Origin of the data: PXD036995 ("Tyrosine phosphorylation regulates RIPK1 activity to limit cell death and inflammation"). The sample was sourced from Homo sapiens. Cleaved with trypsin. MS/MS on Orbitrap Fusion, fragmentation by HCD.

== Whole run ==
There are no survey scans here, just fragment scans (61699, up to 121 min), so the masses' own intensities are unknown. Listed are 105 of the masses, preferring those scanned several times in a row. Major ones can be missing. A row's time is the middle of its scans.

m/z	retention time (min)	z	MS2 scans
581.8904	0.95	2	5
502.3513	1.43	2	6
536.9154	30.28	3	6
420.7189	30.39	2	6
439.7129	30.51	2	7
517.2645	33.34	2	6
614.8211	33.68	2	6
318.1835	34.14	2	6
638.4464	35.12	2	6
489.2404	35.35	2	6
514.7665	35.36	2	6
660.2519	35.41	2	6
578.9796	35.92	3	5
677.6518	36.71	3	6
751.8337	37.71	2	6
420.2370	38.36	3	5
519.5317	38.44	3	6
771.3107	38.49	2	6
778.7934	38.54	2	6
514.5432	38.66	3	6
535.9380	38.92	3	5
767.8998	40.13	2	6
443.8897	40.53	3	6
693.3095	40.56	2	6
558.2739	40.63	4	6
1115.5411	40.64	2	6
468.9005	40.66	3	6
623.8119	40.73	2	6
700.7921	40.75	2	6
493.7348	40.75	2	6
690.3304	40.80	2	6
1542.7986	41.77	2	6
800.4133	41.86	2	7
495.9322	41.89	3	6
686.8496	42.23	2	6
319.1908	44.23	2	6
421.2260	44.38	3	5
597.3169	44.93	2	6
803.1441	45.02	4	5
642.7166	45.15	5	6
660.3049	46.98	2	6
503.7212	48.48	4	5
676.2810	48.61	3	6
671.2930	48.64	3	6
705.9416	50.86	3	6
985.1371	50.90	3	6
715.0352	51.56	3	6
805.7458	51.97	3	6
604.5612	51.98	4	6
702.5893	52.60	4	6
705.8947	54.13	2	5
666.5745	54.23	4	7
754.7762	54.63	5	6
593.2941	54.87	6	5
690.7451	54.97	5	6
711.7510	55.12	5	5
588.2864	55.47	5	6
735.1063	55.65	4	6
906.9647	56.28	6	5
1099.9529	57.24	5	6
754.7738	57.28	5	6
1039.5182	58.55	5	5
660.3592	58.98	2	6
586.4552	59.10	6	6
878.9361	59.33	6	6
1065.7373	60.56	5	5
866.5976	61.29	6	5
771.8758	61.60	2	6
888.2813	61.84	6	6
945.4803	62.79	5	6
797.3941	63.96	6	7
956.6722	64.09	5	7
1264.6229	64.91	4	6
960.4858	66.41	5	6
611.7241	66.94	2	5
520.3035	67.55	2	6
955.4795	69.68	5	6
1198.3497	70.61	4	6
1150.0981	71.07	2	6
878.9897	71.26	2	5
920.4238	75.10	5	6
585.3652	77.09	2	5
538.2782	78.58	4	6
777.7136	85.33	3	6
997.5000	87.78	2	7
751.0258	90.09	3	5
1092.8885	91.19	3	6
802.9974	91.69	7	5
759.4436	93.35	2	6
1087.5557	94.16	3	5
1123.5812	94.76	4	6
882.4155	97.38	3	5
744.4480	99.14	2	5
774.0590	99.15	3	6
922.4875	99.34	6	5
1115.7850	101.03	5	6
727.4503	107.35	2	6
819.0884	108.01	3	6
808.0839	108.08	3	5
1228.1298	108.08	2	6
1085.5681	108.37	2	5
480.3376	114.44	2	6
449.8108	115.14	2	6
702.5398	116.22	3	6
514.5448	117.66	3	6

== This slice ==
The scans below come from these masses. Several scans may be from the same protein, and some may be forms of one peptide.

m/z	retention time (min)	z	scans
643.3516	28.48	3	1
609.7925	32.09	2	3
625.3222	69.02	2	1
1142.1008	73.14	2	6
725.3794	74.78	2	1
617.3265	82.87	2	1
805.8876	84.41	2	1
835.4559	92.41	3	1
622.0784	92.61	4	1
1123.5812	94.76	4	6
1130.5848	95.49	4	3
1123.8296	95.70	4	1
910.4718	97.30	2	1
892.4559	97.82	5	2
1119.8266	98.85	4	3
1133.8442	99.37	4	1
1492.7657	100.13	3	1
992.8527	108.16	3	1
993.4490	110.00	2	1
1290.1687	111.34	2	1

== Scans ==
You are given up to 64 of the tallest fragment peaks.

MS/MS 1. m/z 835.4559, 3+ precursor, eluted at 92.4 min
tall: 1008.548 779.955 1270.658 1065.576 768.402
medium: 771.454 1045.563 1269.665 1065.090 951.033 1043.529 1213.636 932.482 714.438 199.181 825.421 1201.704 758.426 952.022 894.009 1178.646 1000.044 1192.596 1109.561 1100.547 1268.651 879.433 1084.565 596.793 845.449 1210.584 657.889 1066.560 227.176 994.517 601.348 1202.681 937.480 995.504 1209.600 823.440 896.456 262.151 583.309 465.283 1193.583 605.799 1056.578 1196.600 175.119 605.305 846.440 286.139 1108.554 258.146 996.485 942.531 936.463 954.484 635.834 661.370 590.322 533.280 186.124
Annotated peaks: 583.309 = y(5), 768.402 = y(7) +GQ, 896.456 = y(8) +Q, 1043.529 = y(9) +F, 1213.636 = y(11) +GL, 227.176 = b(2) +LI, 1008.548 = b(9), 1065.576 = b(10) +G, 533.280 = b(10)(2+), 1178.646 = b(11) +L, 879.433 = y(8)-NH3, 1196.600 = y(11)-NH3, 199.181 = a(2), 258.146 = int(SGL)
Possible sequences:
1. LIK[Carbamidomethyl]EPAPDSGLLGLFQGQNSLLH [very weak, 25%]
From: Isochorismatase domain-containing protein 2 (ISOC2, Q96AB3), if the peptide is right

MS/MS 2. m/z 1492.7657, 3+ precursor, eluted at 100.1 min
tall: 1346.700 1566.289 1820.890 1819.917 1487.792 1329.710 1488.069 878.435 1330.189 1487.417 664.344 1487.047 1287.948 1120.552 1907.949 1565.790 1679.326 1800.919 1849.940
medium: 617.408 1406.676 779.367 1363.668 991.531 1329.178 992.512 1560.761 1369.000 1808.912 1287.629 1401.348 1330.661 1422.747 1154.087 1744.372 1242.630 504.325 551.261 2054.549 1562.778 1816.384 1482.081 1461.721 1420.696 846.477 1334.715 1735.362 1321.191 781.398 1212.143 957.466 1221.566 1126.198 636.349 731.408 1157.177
Annotated peaks: 504.325 = y(4), 617.408 = y(5) +I, 846.477 = y(7) +ND, 1346.700 = y(12), 1461.721 = y(13) +N[Deamidated], 1819.917 = y(16) +PNF, 1334.715 = y(24)(2+), 551.261 = b(5), 664.344 = b(6) +I, 779.367 = b(7) +D, 878.435 = b(8) +V, 991.531 = b(9) +L, 1120.552 = b(10) +E, 1420.696 = b(13) +GNE, 1808.912 = b(16) +QFI, 1329.178 = b(24)(2+), 1565.790 = b(28)(2+), 636.349 = y(11)-H2O(2+), 1566.289 = b(28)(2+) isotope
Possible sequences:
1. LGEHNIDVLEGNEQFINAAKIITHPNFN[Deamidated]GNTLDNDIMLIK [strong, 85%]
From: Trypsin (P00761, Sus scrofa), a common contaminant

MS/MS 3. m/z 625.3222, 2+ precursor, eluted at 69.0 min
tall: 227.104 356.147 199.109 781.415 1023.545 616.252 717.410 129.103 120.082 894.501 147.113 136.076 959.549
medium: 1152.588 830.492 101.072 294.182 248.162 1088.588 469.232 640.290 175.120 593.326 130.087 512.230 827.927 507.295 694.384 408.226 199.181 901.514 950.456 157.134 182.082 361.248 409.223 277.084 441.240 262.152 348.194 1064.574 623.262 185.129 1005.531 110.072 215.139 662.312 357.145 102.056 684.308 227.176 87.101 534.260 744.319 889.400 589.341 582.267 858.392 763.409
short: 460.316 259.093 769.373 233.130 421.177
Annotated peaks: 147.113 = y(1) +K, 248.162 = y(2) +T, 361.248 = y(3) +I, 460.316 = y(4) +V, 1023.545 = y(9), 1152.588 = y(10) +E, 227.104 = b(2) +PE, 889.400 = b(8), 129.103 = y(1)-H2O, 130.087 = y(1)-NH3, 959.549 = y(9)-CH4SO, 1005.531 = y(9)-H2O, 1088.588 = y(10)-CH4SO, 199.109 = a(2), 593.326 = precursor-CH4SO(2+), 102.056 = imm. E
Possible sequences:
1. PEM[Oxidation]DLSTVITK [weak, 40%]
2. EPM[Oxidation]DLSTVITK [very weak, 35%]
The order of two neighbouring residues is in doubt.

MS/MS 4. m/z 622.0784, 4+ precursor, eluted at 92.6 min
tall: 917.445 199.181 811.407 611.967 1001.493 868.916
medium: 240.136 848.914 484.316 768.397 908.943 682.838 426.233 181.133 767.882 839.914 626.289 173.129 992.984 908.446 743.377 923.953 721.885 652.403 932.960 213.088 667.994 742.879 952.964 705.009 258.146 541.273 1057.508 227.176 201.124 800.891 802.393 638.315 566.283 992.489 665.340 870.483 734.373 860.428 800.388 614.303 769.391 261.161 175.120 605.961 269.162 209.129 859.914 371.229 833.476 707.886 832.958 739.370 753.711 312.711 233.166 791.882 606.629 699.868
Annotated peaks: no ion series assigned
Possible sequences: no peptide assigned

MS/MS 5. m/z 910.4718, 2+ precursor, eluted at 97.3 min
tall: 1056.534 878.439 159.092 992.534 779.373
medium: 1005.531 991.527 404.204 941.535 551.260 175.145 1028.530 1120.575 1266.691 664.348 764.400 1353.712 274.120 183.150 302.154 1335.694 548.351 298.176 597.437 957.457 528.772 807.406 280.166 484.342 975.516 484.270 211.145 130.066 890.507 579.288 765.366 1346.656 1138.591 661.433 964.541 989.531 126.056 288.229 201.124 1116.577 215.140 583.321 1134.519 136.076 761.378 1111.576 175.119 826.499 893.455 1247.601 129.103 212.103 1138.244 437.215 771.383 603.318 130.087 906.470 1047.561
Annotated peaks: 764.400 = y(6), 771.383 = b(6), 957.457 = b(7) +W, 1056.534 = b(8) +V, 528.772 = b(8)(2+), 1266.691 = b(10) +PI, 1353.712 = b(11) +S, 992.534 = b(8)-CH4SO, 1335.694 = b(11)-H2O, 761.378 = b(12)-H2O(2+), 280.166 = int(PIS-H2O), 298.176 = int(PIS), 136.076 = imm. Y, 159.092 = imm. W
Possible sequences:
1. LRM[Oxidation]EPQWVPISWVY [strong, 90%]
From: Protein PALS2 (PALS2, Q9NZW5)

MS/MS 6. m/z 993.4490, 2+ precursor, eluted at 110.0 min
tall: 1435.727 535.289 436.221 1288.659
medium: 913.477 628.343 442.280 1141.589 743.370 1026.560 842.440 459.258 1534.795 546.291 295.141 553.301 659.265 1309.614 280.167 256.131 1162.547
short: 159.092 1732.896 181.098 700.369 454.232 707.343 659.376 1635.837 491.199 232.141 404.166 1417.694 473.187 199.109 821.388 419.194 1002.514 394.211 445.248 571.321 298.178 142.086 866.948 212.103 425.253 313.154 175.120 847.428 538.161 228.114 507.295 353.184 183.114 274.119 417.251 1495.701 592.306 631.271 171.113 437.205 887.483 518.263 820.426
Annotated peaks: 459.258 = y(4), 546.291 = y(5) +S, 659.376 = y(6) +L, 887.483 = y(8) +DI, 1002.514 = y(9) +D, 1162.547 = y(10) +C[Carbamidomethyl], 1309.614 = y(11) +F, 1495.701 = y(12) +W, 404.166 = b(3) +C[Pyro-carbamidomethyl]FL, 491.199 = b(4) +S, 473.187 = b(4)-H2O, 659.265 = b(5)-H2O, 159.092 = imm. W
Possible sequences:
1. C[Pyro-carbamidomethyl]FLSWFC[Carbamidomethyl]DDILSPNTK [weak, 40%]
From: DNA dC->dU-editing enzyme APOBEC-3C (APOBEC3C, Q9NRW3), if the peptide is right

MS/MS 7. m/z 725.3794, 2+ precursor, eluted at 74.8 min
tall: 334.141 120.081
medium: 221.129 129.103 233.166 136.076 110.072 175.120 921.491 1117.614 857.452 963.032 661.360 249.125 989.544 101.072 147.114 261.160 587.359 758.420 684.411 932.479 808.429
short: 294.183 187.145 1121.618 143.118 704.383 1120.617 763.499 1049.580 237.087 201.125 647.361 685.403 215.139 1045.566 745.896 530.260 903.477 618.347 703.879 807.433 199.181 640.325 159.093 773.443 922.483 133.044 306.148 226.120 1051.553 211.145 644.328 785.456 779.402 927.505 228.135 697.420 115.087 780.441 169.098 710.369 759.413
Annotated peaks: 147.114 = y(1) +K, 294.183 = y(2) +F, 710.369 = y(6), 1051.553 = y(9) +NNI, 640.325 = y(11)(2+) +PM, 129.103 = y(1)-H2O, 143.118 = a(2), 120.081 = imm. F
Possible sequences:
1. IGPMNNITSDIFK [strong, 90%]
From: Isoform 2 of Zinc finger protein 618 (ZNF618, Q5T7W0-2)

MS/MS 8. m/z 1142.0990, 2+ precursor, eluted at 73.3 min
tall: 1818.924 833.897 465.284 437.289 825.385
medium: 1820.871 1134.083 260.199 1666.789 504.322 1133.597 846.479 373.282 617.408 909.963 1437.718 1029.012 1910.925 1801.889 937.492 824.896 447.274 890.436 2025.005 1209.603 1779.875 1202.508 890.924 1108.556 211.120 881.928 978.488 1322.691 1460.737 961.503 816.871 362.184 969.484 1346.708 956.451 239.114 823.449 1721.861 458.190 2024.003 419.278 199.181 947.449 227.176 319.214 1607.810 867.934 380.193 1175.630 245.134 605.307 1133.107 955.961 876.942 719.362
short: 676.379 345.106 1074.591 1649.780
Relative to scan 2, this peptide measures about 2193.09 Da lighter. Recurring here: that scan's y(4), y(5), y(7) and y(12).
Annotated peaks: 260.199 = y(2) +IK, 373.282 = y(3) +L, 504.322 = y(4) +M, 617.408 = y(5) +I, 846.479 = y(7) +ND, 961.503 = y(8) +D, 1074.591 = y(9) +L, 1175.630 = y(10) +T, 1346.708 = y(12) +GN, 1460.737 = y(13) +N, 1607.810 = y(14) +F, 1721.861 = y(15) +N, 1818.924 = y(16) +P, 909.963 = y(16)(2+), 978.488 = y(17)(2+) +H, 1029.012 = y(18)(2+) +T, 227.176 = b(2) +II, 465.284 = b(4) +TH, 676.379 = b(6) +PN, 823.449 = b(7) +F, 937.492 = b(8) +N, 1108.556 = b(10) +GN, 1209.603 = b(11) +T, 605.307 = b(11)(2+), 1322.691 = b(12) +L, 1437.718 = b(13) +D, 719.362 = b(13)(2+), 1666.789 = b(15) +ND, 833.897 = b(15)(2+), 1779.875 = b(16) +I, 890.436 = b(16)(2+), 1910.925 = b(17) +M, 955.961 = b(17)(2+), 2024.003 = b(18) +L, 1801.889 = y(16)-NH3, 969.484 = y(17)-H2O(2+), 447.274 = b(4)-H2O, 824.896 = b(15)-H2O(2+), 825.385 = b(15)-NH3(2+), 881.928 = b(16)-NH3(2+), 947.449 = b(17)-NH3(2+), 199.181 = a(2), 437.289 = a(4), 211.120 = int(TH-CO), 239.114 = int(TH), 245.134 = int(IM), 345.106 = int(DND), 458.190 = int(LDND), 2025.005 = b(18) isotope
Possible sequences:
1. IITHPNFNGNTLDNDIMLIK [very strong, 99%]
From: Trypsin (P00761, Sus scrofa), a common contaminant

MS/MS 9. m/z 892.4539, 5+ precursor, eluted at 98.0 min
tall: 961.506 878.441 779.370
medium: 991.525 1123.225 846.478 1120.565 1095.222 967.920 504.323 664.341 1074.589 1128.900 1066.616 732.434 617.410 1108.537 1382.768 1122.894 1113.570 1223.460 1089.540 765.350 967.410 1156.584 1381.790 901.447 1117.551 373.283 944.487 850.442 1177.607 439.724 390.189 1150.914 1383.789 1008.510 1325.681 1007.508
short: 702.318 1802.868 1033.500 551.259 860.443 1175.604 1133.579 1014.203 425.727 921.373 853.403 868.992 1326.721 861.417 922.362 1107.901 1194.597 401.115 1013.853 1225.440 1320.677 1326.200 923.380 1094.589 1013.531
Annotated peaks: 373.283 = y(3) +LIK, 504.323 = y(4) +M, 617.410 = y(5) +I, 732.434 = y(6) +D, 846.478 = y(7) +N, 961.506 = y(8) +D, 1074.589 = y(9) +L, 901.447 = y(16)(2+), 1133.579 = y(20)(2+), 1325.681 = y(24)(2+), 1013.531 = y(27)(3+) +QFI, 1113.570 = y(30)(3+) +GNE, 1156.584 = y(31)(3+) +E, 551.259 = b(5), 664.341 = b(6) +I, 779.370 = b(7) +D, 390.189 = b(7)(2+), 878.441 = b(8) +V, 439.724 = b(8)(2+), 991.525 = b(9) +L, 1120.565 = b(10) +E, 1095.222 = b(30)(3+), 1128.900 = b(31)(3+) +T, 944.487 = y(8)-NH3, 861.417 = b(8)-NH3, 1320.677 = b(24)-NH3(2+), 850.442 = a(8)
Possible sequences:
1. LGEHNIDVLEGNEQFINAAKIITHPN[Ammonia-loss]FNGNTLDNDIMLIK [very weak, 10%]
2. LGEHNIDVLEGNEQFINAAKIITHPNFN[Ammonia-loss]GNTLDNDIMLIK [very weak, 10%]
3. LGEHNIDVLEGNEQFINAAKIITHPNFNGN[Ammonia-loss]TLDNDIMLIK [very weak, 10%]
These differ only in where the modification sits.
From: Trypsin (P00761, Sus scrofa), a common contaminant, if the peptide is right

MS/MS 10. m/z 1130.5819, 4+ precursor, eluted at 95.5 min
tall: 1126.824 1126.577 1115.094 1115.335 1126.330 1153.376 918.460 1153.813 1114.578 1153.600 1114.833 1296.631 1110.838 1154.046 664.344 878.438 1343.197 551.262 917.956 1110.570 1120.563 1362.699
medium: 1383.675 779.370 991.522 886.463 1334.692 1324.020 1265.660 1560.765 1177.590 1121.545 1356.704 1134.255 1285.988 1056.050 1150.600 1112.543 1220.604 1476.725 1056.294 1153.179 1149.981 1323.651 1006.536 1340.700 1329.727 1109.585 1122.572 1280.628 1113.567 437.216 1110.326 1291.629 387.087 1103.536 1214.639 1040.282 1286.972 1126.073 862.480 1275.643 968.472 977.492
Annotated peaks: 862.480 = y(7), 977.492 = y(8) +D, 1362.699 = y(12), 1476.725 = y(13) +N, 917.956 = y(16)(2+) +PNF, 1285.988 = y(34)(3+), 437.216 = b(4), 551.262 = b(5) +N, 664.344 = b(6) +I, 779.370 = b(7) +D, 878.438 = b(8) +V, 991.522 = b(9) +L, 1120.563 = b(10) +E, 1177.590 = b(11) +G, 1291.629 = b(12) +N, 1153.600 = b(21)(2+), 1343.197 = b(24)(2+) +IT[Formyl]H, 1103.536 = b(10)-NH3, 1265.660 = b(23)-H2O(2+), 1334.692 = b(24)-NH3(2+), 1114.578 = precursor-CH4SO(4+), 1126.073 = precursor-H2O(4+), 1126.330 = precursor-NH3(4+), 918.460 = y(16)(2+) isotope, 1114.833 = precursor-CH4SO(4+) isotope, 1126.577 = precursor-NH3(4+) isotope, 1126.824 = precursor-NH3(4+) 2nd isotope
Possible sequences:
1. LGEHNIDVLEGNEQFINAAKIIT[Formyl]HPNFNGNTLDNDIM[Oxidation]LIK [very weak, 30%]
2. LGEHNIDVLEGNEQFINAAK[Formyl]IITHPNFNGNTLDNDIM[Oxidation]LIK [very weak, 10%]
These differ only in where the modification sits.
From: Trypsin (P00761, Sus scrofa), a common contaminant, if the peptide is right

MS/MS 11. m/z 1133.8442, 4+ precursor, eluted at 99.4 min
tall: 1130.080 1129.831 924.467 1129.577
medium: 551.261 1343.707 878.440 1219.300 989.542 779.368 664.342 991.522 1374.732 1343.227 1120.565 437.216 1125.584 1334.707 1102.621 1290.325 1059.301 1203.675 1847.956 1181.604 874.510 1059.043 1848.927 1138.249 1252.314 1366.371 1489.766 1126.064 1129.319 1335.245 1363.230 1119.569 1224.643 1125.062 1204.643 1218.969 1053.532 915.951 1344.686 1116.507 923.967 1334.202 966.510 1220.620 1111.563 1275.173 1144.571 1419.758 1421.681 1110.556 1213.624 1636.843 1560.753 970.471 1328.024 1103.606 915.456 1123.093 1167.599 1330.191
Annotated peaks: 1334.202 = y(24)(2+), 1138.249 = y(30)(3+), 1218.969 = y(32)(3+) +LE, 1290.325 = y(34)(3+) +DV, 1328.024 = y(35)(3+) +I, 1059.043 = y(37)(4+) +HN, 437.216 = b(4), 551.261 = b(5) +N, 664.342 = b(6) +I, 779.368 = b(7) +D, 878.440 = b(8) +V, 991.522 = b(9) +L, 1120.565 = b(10) +E, 1129.319 = precursor-H2O(4+), 1129.577 = precursor-NH3(4+), 1059.301 = y(37)(4+) isotope, 1129.831 = precursor-NH3(4+) isotope, 1130.080 = precursor-NH3(4+) 2nd isotope, 1219.300 = y(32)(3+) isotope, 1334.707 = y(24)(2+) isotope
Possible sequences:
1. LGEHNIDVLEGNE[Carbamidomethyl]QFINAAKIITHPNFNGNTLDNDIMLIK [very weak, 10%]
2. LGEHNIDVLEGNEQFINAAK[Carbamidomethyl]IITHPNFNGNTLDNDIMLIK [very weak, 10%]
3. LGEHNIDVLEGNEQFINAAKIITH[Carbamidomethyl]PNFNGNTLDNDIMLIK [very weak, 5%]
These differ only in where the modification sits.
From: Trypsin (P00761, Sus scrofa), a common contaminant, if the peptide is right

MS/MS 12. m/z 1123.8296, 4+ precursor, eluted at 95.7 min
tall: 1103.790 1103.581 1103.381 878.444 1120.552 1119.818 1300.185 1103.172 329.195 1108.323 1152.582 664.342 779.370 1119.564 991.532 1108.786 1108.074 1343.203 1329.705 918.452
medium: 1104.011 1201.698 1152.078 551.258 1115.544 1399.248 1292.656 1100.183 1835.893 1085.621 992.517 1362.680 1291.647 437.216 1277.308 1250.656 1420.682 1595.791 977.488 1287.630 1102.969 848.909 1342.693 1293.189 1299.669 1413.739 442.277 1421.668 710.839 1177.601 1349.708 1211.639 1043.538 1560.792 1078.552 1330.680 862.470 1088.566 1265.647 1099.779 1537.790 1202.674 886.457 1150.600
Against scan 2, the neutral mass is about 16.01 Da heavier. Recurring here: scan 2's b(5), b(6), b(7), b(8), b(9), b(10) and b(13). Moved by the same mass, divided by the ion's charge: scan 2's y(16) to 1835.893, y(24)(2+) to 1342.693.
Annotated peaks: 862.470 = y(7), 977.488 = y(8) +D, 1362.680 = y(12), 1835.893 = y(16), 918.452 = y(16)(2+), 1150.600 = y(20)(2+), 1342.693 = y(24)(2+), 1399.248 = y(25)(2+) +I, 437.216 = b(4), 551.258 = b(5) +N, 664.342 = b(6) +I, 779.370 = b(7) +D, 878.444 = b(8) +V, 991.532 = b(9) +L, 1120.552 = b(10) +E, 1177.601 = b(11) +G, 1291.647 = b(12) +N, 1420.682 = b(13) +E, 710.839 = b(13)(2+), 886.457 = b(24)(3+), 1560.792 = y(14)-CH4SO, 1119.564 = precursor-NH3(4+), 1119.818 = precursor-NH3(4+) isotope, 1292.656 = b(12) isotope, 1343.203 = y(24)(2+) isotope
Possible sequences:
1. LGEHNIDVLEGNEQFINAAKIITHPNFN[Deamidated]GNTLDNDIM[Oxidation]LIK [moderate, 65%]
2. LGEHNIDVLEGNEQFINAAKIITHPN[Deamidated]FNGNTLDNDIM[Oxidation]LIK [very weak, 20%]
These differ only in where the modification sits.
From: Trypsin (P00761, Sus scrofa), a common contaminant

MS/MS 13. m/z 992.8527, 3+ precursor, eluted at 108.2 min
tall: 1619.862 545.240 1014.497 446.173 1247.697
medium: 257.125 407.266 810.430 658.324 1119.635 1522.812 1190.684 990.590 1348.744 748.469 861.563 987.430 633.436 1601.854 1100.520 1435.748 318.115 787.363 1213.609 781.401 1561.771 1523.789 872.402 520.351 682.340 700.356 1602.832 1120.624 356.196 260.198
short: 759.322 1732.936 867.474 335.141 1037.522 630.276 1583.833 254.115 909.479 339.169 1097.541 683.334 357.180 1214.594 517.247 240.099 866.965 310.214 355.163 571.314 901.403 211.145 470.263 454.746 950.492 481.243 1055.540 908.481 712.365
Annotated peaks: 260.198 = y(2) +LK, 407.266 = y(3) +F, 520.351 = y(4) +I, 633.436 = y(5) +L, 748.469 = y(6) +D, 990.590 = y(8) +EI, 1119.635 = y(9) +E, 1190.684 = y(10) +A, 1247.697 = y(11) +G, 1348.744 = y(12) +T, 1435.748 = y(13) +S, 1522.812 = y(14) +S, 1619.862 = y(15) +P, 810.430 = y(15)(2+), 1732.936 = y(16) +L, 866.965 = y(16)(2+), 318.115 = b(2) +[Acetyl]-M[Oxidation]Q, 446.173 = b(3) +Q, 545.240 = b(4) +V, 658.324 = b(5) +L, 787.363 = b(6) +E, 901.403 = b(7) +N, 1014.497 = b(8) +L, 1601.854 = y(15)-H2O, 1602.832 = y(15)-NH3, 254.115 = b(2)-CH4SO, 481.243 = b(4)-CH4SO, 950.492 = b(8)-CH4SO, 1097.541 = b(9)-H2O, 517.247 = a(4), 211.145 = int(LP), 257.125 = int(QQ), 339.169 = int(LEN-H2O), 356.196 = int(QQV), 357.180 = int(LEN), 470.263 = int(QVLE), 867.474 = y(16)(2+) isotope
Possible sequences:
1. [Acetyl]-M[Oxidation]QQVLENLTELPSSTGAEEIDLIFLK [very strong, 99%]
From: Protein PALS2 (PALS2, Q9NZW5)

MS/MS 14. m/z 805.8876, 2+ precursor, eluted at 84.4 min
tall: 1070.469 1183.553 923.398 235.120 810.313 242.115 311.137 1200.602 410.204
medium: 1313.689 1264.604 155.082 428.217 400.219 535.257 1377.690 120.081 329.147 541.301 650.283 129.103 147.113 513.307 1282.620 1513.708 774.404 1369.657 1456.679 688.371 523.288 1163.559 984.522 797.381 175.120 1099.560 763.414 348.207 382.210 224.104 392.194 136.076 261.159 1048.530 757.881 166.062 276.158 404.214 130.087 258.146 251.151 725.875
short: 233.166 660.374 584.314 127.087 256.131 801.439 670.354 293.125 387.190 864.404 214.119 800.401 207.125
Annotated peaks: 147.113 = y(1) +K, 276.158 = y(2) +E, 404.214 = y(3) +Q, 535.257 = y(4) +M, 650.283 = y(5) +D, 810.313 = y(6) +C[Carbamidomethyl], 923.398 = y(7) +L, 1070.469 = y(8) +F, 1183.553 = y(9) +L, 1282.620 = y(10) +V, 1369.657 = y(11) +S, 1456.679 = y(12) +S, 1513.708 = y(13) +G, 155.082 = b(2) +PG, 242.115 = b(3) +S, 329.147 = b(4) +S, 428.217 = b(5) +V, 541.301 = b(6) +L, 688.371 = b(7) +F, 129.103 = y(1)-H2O, 130.087 = y(1)-NH3, 258.146 = y(2)-H2O, 387.190 = y(3)-NH3, 1264.604 = y(10)-H2O, 224.104 = b(3)-H2O, 311.137 = b(4)-H2O, 410.204 = b(5)-H2O, 523.288 = b(6)-H2O, 670.354 = b(7)-H2O, 127.087 = a(2), 214.119 = a(3), 400.219 = a(5), 513.307 = a(6), 660.374 = a(7), 797.381 = precursor-NH3(2+), 233.166 = int(LF-CO), 261.159 = int(LF), 120.081 = imm. F
Possible sequences:
1. PGSSVLFLC[Carbamidomethyl]DMQEK [very strong, 99%]
From: Isochorismatase domain-containing protein 2 (ISOC2, Q96AB3)

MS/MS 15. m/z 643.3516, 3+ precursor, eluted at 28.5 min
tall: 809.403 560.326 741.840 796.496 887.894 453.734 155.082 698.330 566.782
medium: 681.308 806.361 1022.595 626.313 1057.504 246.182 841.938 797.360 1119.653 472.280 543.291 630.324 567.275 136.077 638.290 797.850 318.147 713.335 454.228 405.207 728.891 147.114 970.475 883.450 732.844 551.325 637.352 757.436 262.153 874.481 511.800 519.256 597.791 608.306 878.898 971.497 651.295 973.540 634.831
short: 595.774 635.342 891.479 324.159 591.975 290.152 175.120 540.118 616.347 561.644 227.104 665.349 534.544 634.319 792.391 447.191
Annotated peaks: 147.114 = y(1) +K, 246.182 = y(2) +V, 472.280 = y(4) +PE, 796.496 = y(7) +PVK, 1022.595 = y(9) +PE, 511.800 = y(9)(2+), 1119.653 = y(10) +P, 560.326 = y(10)(2+), 681.308 = b(6), 809.403 = b(7) +K, 405.207 = b(7)(2+), 453.734 = b(8)(2+) +P, 566.782 = b(10)(2+) +PE, 728.891 = b(13)(2+) +PVK, 841.938 = b(15)(2+) +PE, 891.479 = b(16)(2+) +V, 551.325 = y(10)-H2O(2+), 637.352 = precursor-H2O(3+), 227.104 = int(PE), 324.159 = int(PPE)
Possible sequences:
1. GRHNSEKPPEPVKPEVK [strong, 90%]
From: Cysteine and histidine-rich domain-containing protein 1 (CHORDC1, Q9UHD1)
Likely also present: GPYESGSGHSSGLGHQESR (3+, m/z 643.62): 155.082 = b(2), 175.120 = y(1), 262.153 = y(2), 318.147 = b(3), 447.191 = b(4), 519.256 = y(4), 713.335 = y(6), 970.475 = y(9), 1057.504 = y(10)

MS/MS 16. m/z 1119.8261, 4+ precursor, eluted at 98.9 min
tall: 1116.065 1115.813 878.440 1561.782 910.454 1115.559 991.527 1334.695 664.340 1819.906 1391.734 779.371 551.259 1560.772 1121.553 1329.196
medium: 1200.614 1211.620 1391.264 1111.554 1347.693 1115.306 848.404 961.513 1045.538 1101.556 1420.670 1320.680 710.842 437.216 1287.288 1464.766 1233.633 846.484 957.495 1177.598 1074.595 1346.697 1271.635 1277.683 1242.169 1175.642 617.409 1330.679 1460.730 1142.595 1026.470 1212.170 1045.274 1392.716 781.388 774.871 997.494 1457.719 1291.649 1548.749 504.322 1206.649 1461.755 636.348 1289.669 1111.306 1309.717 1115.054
Same neutral mass as scan 2, in a different charge state. Recurring here: that scan's b(13), b(24)(2+), y(4), y(5), y(7), y(12), y(16) and y(24)(2+).
Annotated peaks: 504.322 = y(4), 617.409 = y(5) +I, 846.484 = y(7) +ND, 961.513 = y(8) +D, 1074.595 = y(9) +L, 1175.642 = y(10) +T, 1289.669 = y(11) +N, 1346.697 = y(12) +G, 1461.755 = y(13) +N[Deamidated], 1819.906 = y(16) +PNF, 910.454 = y(16)(2+), 1142.595 = y(20)(2+), 1206.649 = y(21)(2+) +K, 1242.169 = y(22)(2+) +A, 1277.683 = y(23)(2+) +A, 1334.695 = y(24)(2+) +N, 1391.264 = y(25)(2+) +I, 1464.766 = y(26)(2+) +F, 1271.635 = y(34)(3+), 437.216 = b(4), 551.259 = b(5) +N, 664.340 = b(6) +I, 779.371 = b(7) +D, 878.440 = b(8) +V, 991.527 = b(9) +L, 1177.598 = b(11) +EG, 1291.649 = b(12) +N, 1420.670 = b(13) +E, 710.842 = b(13)(2+), 1548.749 = b(14) +Q, 774.871 = b(14)(2+), 848.404 = b(15)(2+) +F, 997.494 = b(18)(2+) +INA, 1329.196 = b(24)(2+), 1287.288 = b(35)(3+), 636.348 = y(11)-H2O(2+), 1233.633 = y(22)-NH3(2+), 1320.680 = b(24)-NH3(2+), 1115.306 = precursor-H2O(4+), 1115.559 = precursor-NH3(4+), 1115.813 = precursor-NH3(4+) isotope, 1116.065 = precursor-NH3(4+) 2nd isotope, 1347.693 = y(12) isotope
Possible sequences:
1. LGEHNIDVLEGNEQFINAAKIITHPNFN[Deamidated]GNTLDNDIMLIK [weak, 60%]
2. LGEHNIDVLEGNEQFINAAKIITHPN[Deamidated]FNGNTLDNDIMLIK [very weak, 20%]
3. LGEHNIDVLEGNEQFINAAKIITHPNFNGN[Deamidated]TLDNDIMLIK [very weak, 15%]
These differ only in where the modification sits.
From: Trypsin (P00761, Sus scrofa), a common contaminant

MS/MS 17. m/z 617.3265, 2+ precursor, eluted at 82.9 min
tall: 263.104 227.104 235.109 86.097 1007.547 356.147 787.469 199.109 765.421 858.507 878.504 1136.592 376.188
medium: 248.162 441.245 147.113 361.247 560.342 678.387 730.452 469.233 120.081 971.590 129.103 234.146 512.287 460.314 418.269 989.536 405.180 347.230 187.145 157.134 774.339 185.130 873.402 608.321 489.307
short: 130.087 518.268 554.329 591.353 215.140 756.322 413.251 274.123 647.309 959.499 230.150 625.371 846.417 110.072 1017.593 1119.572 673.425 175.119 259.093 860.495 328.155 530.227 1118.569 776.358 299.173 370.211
Annotated peaks: 147.113 = y(1) +K, 248.162 = y(2) +T, 361.247 = y(3) +I, 460.314 = y(4) +V, 1007.547 = y(9), 1136.592 = y(10) +E, 227.104 = b(2) +PE, 774.339 = b(7), 873.402 = b(8) +V, 129.103 = y(1)-H2O, 130.087 = y(1)-NH3, 230.150 = y(2)-H2O, 989.536 = y(9)-H2O, 1119.572 = y(10)-NH3, 756.322 = b(7)-H2O, 199.109 = a(2), 608.321 = precursor-H2O(2+), 187.145 = int(IT-CO), 215.140 = int(IT), 86.097 = imm. L/I
Possible sequences:
1. PEMDLSTVITK [moderate, 65%]
2. EPMDLSTVITK [very weak, 5%]
The order of two neighbouring residues is in doubt.
Likely also present: DFLAGGIAAAISK (2+, m/z 617.35): 234.146 = y(2), 263.104 = b(2), 347.230 = y(3), 376.188 = b(3), 418.269 = y(4), 489.307 = y(5), 560.342 = y(6), 673.425 = y(7), 730.452 = y(8), 787.469 = y(9), 858.507 = y(10), 971.590 = y(11)

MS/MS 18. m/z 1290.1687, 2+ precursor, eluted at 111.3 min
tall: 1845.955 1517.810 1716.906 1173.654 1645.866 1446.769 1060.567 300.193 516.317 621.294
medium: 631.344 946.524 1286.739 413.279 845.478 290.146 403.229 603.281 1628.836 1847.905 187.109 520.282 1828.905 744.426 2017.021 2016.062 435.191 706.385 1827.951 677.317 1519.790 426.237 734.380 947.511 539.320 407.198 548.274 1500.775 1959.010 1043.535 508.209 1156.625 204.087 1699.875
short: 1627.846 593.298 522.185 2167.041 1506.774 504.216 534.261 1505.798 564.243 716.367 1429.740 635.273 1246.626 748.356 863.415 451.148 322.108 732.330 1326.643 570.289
Annotated peaks: 290.146 = y(2) +DR, 403.229 = y(3) +L, 516.317 = y(4) +L, 631.344 = y(5) +D, 744.426 = y(6) +L, 845.478 = y(7) +T, 946.524 = y(8) +T, 1060.567 = y(9) +N, 1173.654 = y(10) +L, 1286.739 = y(11) +I, 1446.769 = y(12) +C[Carbamidomethyl], 1517.810 = y(13) +A, 1645.866 = y(14) +Q, 1716.906 = y(15) +A, 1845.955 = y(16) +E, 2016.062 = y(18) +GI, 2167.041 = y(19) +C[Trioxidation], 187.109 = b(2) +SV, 300.193 = b(3) +L, 413.279 = b(4) +L, 621.294 = b(6) +C[Trioxidation]G, 734.380 = b(7) +I, 863.415 = b(8) +E, 1043.535 = y(9)-NH3, 1156.625 = y(10)-NH3, 1429.740 = y(12)-NH3, 1500.775 = y(13)-NH3, 1627.846 = y(14)-H2O, 1628.836 = y(14)-NH3, 1699.875 = y(15)-NH3, 1827.951 = y(16)-H2O, 1828.905 = y(16)-NH3, 603.281 = b(6)-H2O, 716.367 = b(7)-H2O, 593.298 = a(6), 706.385 = a(7), 322.108 = int(LC[Trioxidation]G), 435.191 = int(LLC[Trioxidation]G)
Possible sequences:
1. SVLLC[Trioxidation]GIEAQAC[Carbamidomethyl]ILNTTLDLLDR [strong, 90%]
From: Isochorismatase domain-containing protein 2 (ISOC2, Q96AB3)

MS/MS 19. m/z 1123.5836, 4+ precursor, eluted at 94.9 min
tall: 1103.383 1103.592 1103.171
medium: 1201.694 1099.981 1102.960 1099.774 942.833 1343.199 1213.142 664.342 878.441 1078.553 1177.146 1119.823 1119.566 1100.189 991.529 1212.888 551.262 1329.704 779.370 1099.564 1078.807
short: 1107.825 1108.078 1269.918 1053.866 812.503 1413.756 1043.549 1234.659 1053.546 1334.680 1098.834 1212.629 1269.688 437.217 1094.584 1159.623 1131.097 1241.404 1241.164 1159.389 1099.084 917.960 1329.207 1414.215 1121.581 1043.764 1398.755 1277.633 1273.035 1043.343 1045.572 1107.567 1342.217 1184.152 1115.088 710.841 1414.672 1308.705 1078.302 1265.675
Against scan 2, this peptide measures about 15.03 Da heavier. The peaks in common include that scan's b(5), b(6), b(7), b(8), b(9) and b(24)(2+). Moved by the same mass, divided by the ion's charge: scan 2's y(24)(2+) to 1342.217.
Annotated peaks: 917.960 = y(16)(2+), 1342.217 = y(24)(2+), 1398.755 = y(25)(2+) +I, 437.217 = b(4), 551.262 = b(5) +N, 664.342 = b(6) +I, 779.370 = b(7) +D, 878.441 = b(8) +V, 991.529 = b(9) +L, 710.841 = b(13)(2+), 1329.207 = b(24)(2+), 1241.164 = y(22)-NH3(2+), 1329.704 = b(24)(2+) isotope
Possible sequences:
1. LGEHNIDVLEGNEQFINAAKIITHPNFNGNTLDNDIM[Oxidation]LIK [strong, 90%]
From: Trypsin (P00761, Sus scrofa), a common contaminant

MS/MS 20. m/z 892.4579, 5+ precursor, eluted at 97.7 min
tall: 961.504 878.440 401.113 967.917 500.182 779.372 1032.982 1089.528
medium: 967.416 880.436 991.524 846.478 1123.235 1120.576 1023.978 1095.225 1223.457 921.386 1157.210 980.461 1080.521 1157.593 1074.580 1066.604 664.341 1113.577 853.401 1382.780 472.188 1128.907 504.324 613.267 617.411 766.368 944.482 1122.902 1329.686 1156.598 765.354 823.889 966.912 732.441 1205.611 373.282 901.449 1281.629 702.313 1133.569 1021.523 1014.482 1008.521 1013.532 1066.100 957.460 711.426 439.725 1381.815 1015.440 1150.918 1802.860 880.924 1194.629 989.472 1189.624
Annotated peaks: 373.282 = y(3) +LIK, 504.324 = y(4) +M, 617.411 = y(5) +I, 732.441 = y(6) +D, 846.478 = y(7) +N, 961.504 = y(8) +D, 1074.580 = y(9) +L, 1329.686 = y(12) +GN[Ammonia-loss]T, 901.449 = y(16)(2+), 1133.569 = y(20)(2+), 1013.532 = y(27)(3+), 1113.577 = y(30)(3+) +GNE, 1156.598 = y(31)(3+) +E, 664.341 = b(6), 779.372 = b(7) +D, 878.440 = b(8) +V, 439.725 = b(8)(2+), 991.524 = b(9) +L, 1120.576 = b(10) +E, 1095.225 = b(30)(3+), 1128.907 = b(31)(3+) +T, 944.482 = y(8)-NH3, 702.313 = b(13)-NH3(2+), 766.368 = b(14)-NH3(2+), 1023.978 = b(19)-H2O(2+)
Possible sequences:
1. LGEHNIDVLEGNEQFINAAKIITHPNFNGN[Ammonia-loss]TLDNDIMLIK [very weak, 20%]
2. LGEHNIDVLEGNEQFINAAKIITHPN[Ammonia-loss]FNGNTLDNDIMLIK [very weak, 5%]
3. LGEHNIDVLEGNEQFINAAKIITHPNFN[Ammonia-loss]GNTLDNDIMLIK [very weak, 5%]
These differ only in where the modification sits.
From: Trypsin (P00761, Sus scrofa), a common contaminant, if the peptide is right

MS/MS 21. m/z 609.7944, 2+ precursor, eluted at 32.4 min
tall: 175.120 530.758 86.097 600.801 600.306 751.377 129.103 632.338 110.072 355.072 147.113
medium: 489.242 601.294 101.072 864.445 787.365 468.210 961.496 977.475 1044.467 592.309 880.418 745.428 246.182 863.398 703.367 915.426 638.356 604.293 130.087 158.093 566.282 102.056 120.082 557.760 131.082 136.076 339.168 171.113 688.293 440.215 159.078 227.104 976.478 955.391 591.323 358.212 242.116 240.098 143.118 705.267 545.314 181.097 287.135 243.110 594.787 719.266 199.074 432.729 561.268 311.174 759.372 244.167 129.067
Annotated peaks: 147.113 = y(1) +K, 246.182 = y(2) +V, 604.293 = y(5) +NED, 703.367 = y(6) +V, 863.398 = y(7) +C[Carbamidomethyl], 976.478 = y(8) +L, 243.110 = b(2) +QN, 129.103 = y(1)-H2O, 130.087 = y(1)-NH3, 339.168 = b(3)-NH3, 955.391 = b(8)-H2O, 101.072 = a(1), 86.097 = imm. L/I, 102.056 = imm. E
Possible sequences:
1. QNLC[Carbamidomethyl]VNEDVK [very strong, 99%]
From: ATP-dependent DNA helicase DDX11 (DDX11, Q96FC9)

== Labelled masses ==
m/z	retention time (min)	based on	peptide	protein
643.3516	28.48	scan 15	GRHNSEKPPEPVKPEVK	CHORDC1
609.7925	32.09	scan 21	QNLC[Carbamidomethyl]VNEDVK	DDX11
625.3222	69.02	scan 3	PEM[Oxidation]DLSTVITK (only a guess)	-
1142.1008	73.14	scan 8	IITHPNFNGNTLDNDIMLIK	Trypsin (P00761) of Sus scrofa, a contaminant
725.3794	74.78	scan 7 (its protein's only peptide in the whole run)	IGPMNNITSDIFK	ZNF618 (rests on one peptide)
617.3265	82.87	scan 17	PEMDLSTVITK (uncertain)	-
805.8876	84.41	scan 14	PGSSVLFLC[Carbamidomethyl]DMQEK	ISOC2
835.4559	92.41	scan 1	LIK[Carbamidomethyl]EPAPDSGLLGLFQGQNSLLH (only a guess)	ISOC2, if the peptide is right
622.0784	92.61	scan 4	unlabelled	-
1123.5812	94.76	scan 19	LGEHNIDVLEGNEQFINAAKIITHPNFNGNTLDNDIM[Oxidation]LIK	Trypsin (P00761) of Sus scrofa, a contaminant
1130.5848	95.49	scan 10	LGEHNIDVLEGNEQFINAAKIIT[Formyl]HPNFNGNTLDNDIM[Oxidation]LIK (only a guess)	Trypsin (P00761) of Sus scrofa, a contaminant, if the peptide is right
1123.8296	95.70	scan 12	LGEHNIDVLEGNEQFINAAKIITHPNFN[Deamidated]GNTLDNDIM[Oxidation]LIK (site uncertain)	Trypsin (P00761) of Sus scrofa, a contaminant
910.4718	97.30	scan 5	LRM[Oxidation]EPQWVPISWVY	PALS2
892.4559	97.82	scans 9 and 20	LGEHNIDVLEGNEQFINAAKIITHPNFNGN[Ammonia-loss]TLDNDIMLIK (only a guess)	Trypsin (P00761) of Sus scrofa, a contaminant, if the peptide is right
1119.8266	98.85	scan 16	LGEHNIDVLEGNEQFINAAKIITHPNFN[Deamidated]GNTLDNDIMLIK (site uncertain)	Trypsin (P00761) of Sus scrofa, a contaminant
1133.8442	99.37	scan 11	LGEHNIDVLEGNE[Carbamidomethyl]QFINAAKIITHPNFNGNTLDNDIMLIK (only a guess)	Trypsin (P00761) of Sus scrofa, a contaminant, if the peptide is right
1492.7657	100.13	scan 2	LGEHNIDVLEGNEQFINAAKIITHPNFN[Deamidated]GNTLDNDIMLIK	Trypsin (P00761) of Sus scrofa, a contaminant
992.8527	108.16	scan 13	[Acetyl]-M[Oxidation]QQVLENLTELPSSTGAEEIDLIFLK	PALS2
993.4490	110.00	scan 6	C[Pyro-carbamidomethyl]FLSWFC[Carbamidomethyl]DDILSPNTK (only a guess)	APOBEC3C, if the peptide is right
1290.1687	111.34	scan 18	SVLLC[Trioxidation]GIEAQAC[Carbamidomethyl]ILNTTLDLLDR	ISOC2

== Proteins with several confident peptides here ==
- Scans 2, 8, 12, 16 and 19: 2 peptides of Trypsin (P00761, Sus scrofa), a common contaminant. These scans cover residues 58-97 of its 231 residues. Scans 9, 10, 11 and 20 may belong here too.
- Scans 5 and 13: 2 peptides of Protein PALS2 (PALS2, Q9NZW5). These scans cover residues 1-26 and 527-540 of its 540 residues.
- Scans 14 and 18: 2 peptides of Isochorismatase domain-containing protein 2 (ISOC2, Q96AB3). These scans cover residues 13-26 and 103-125 of its 205 residues. Scan 1 may belong here too.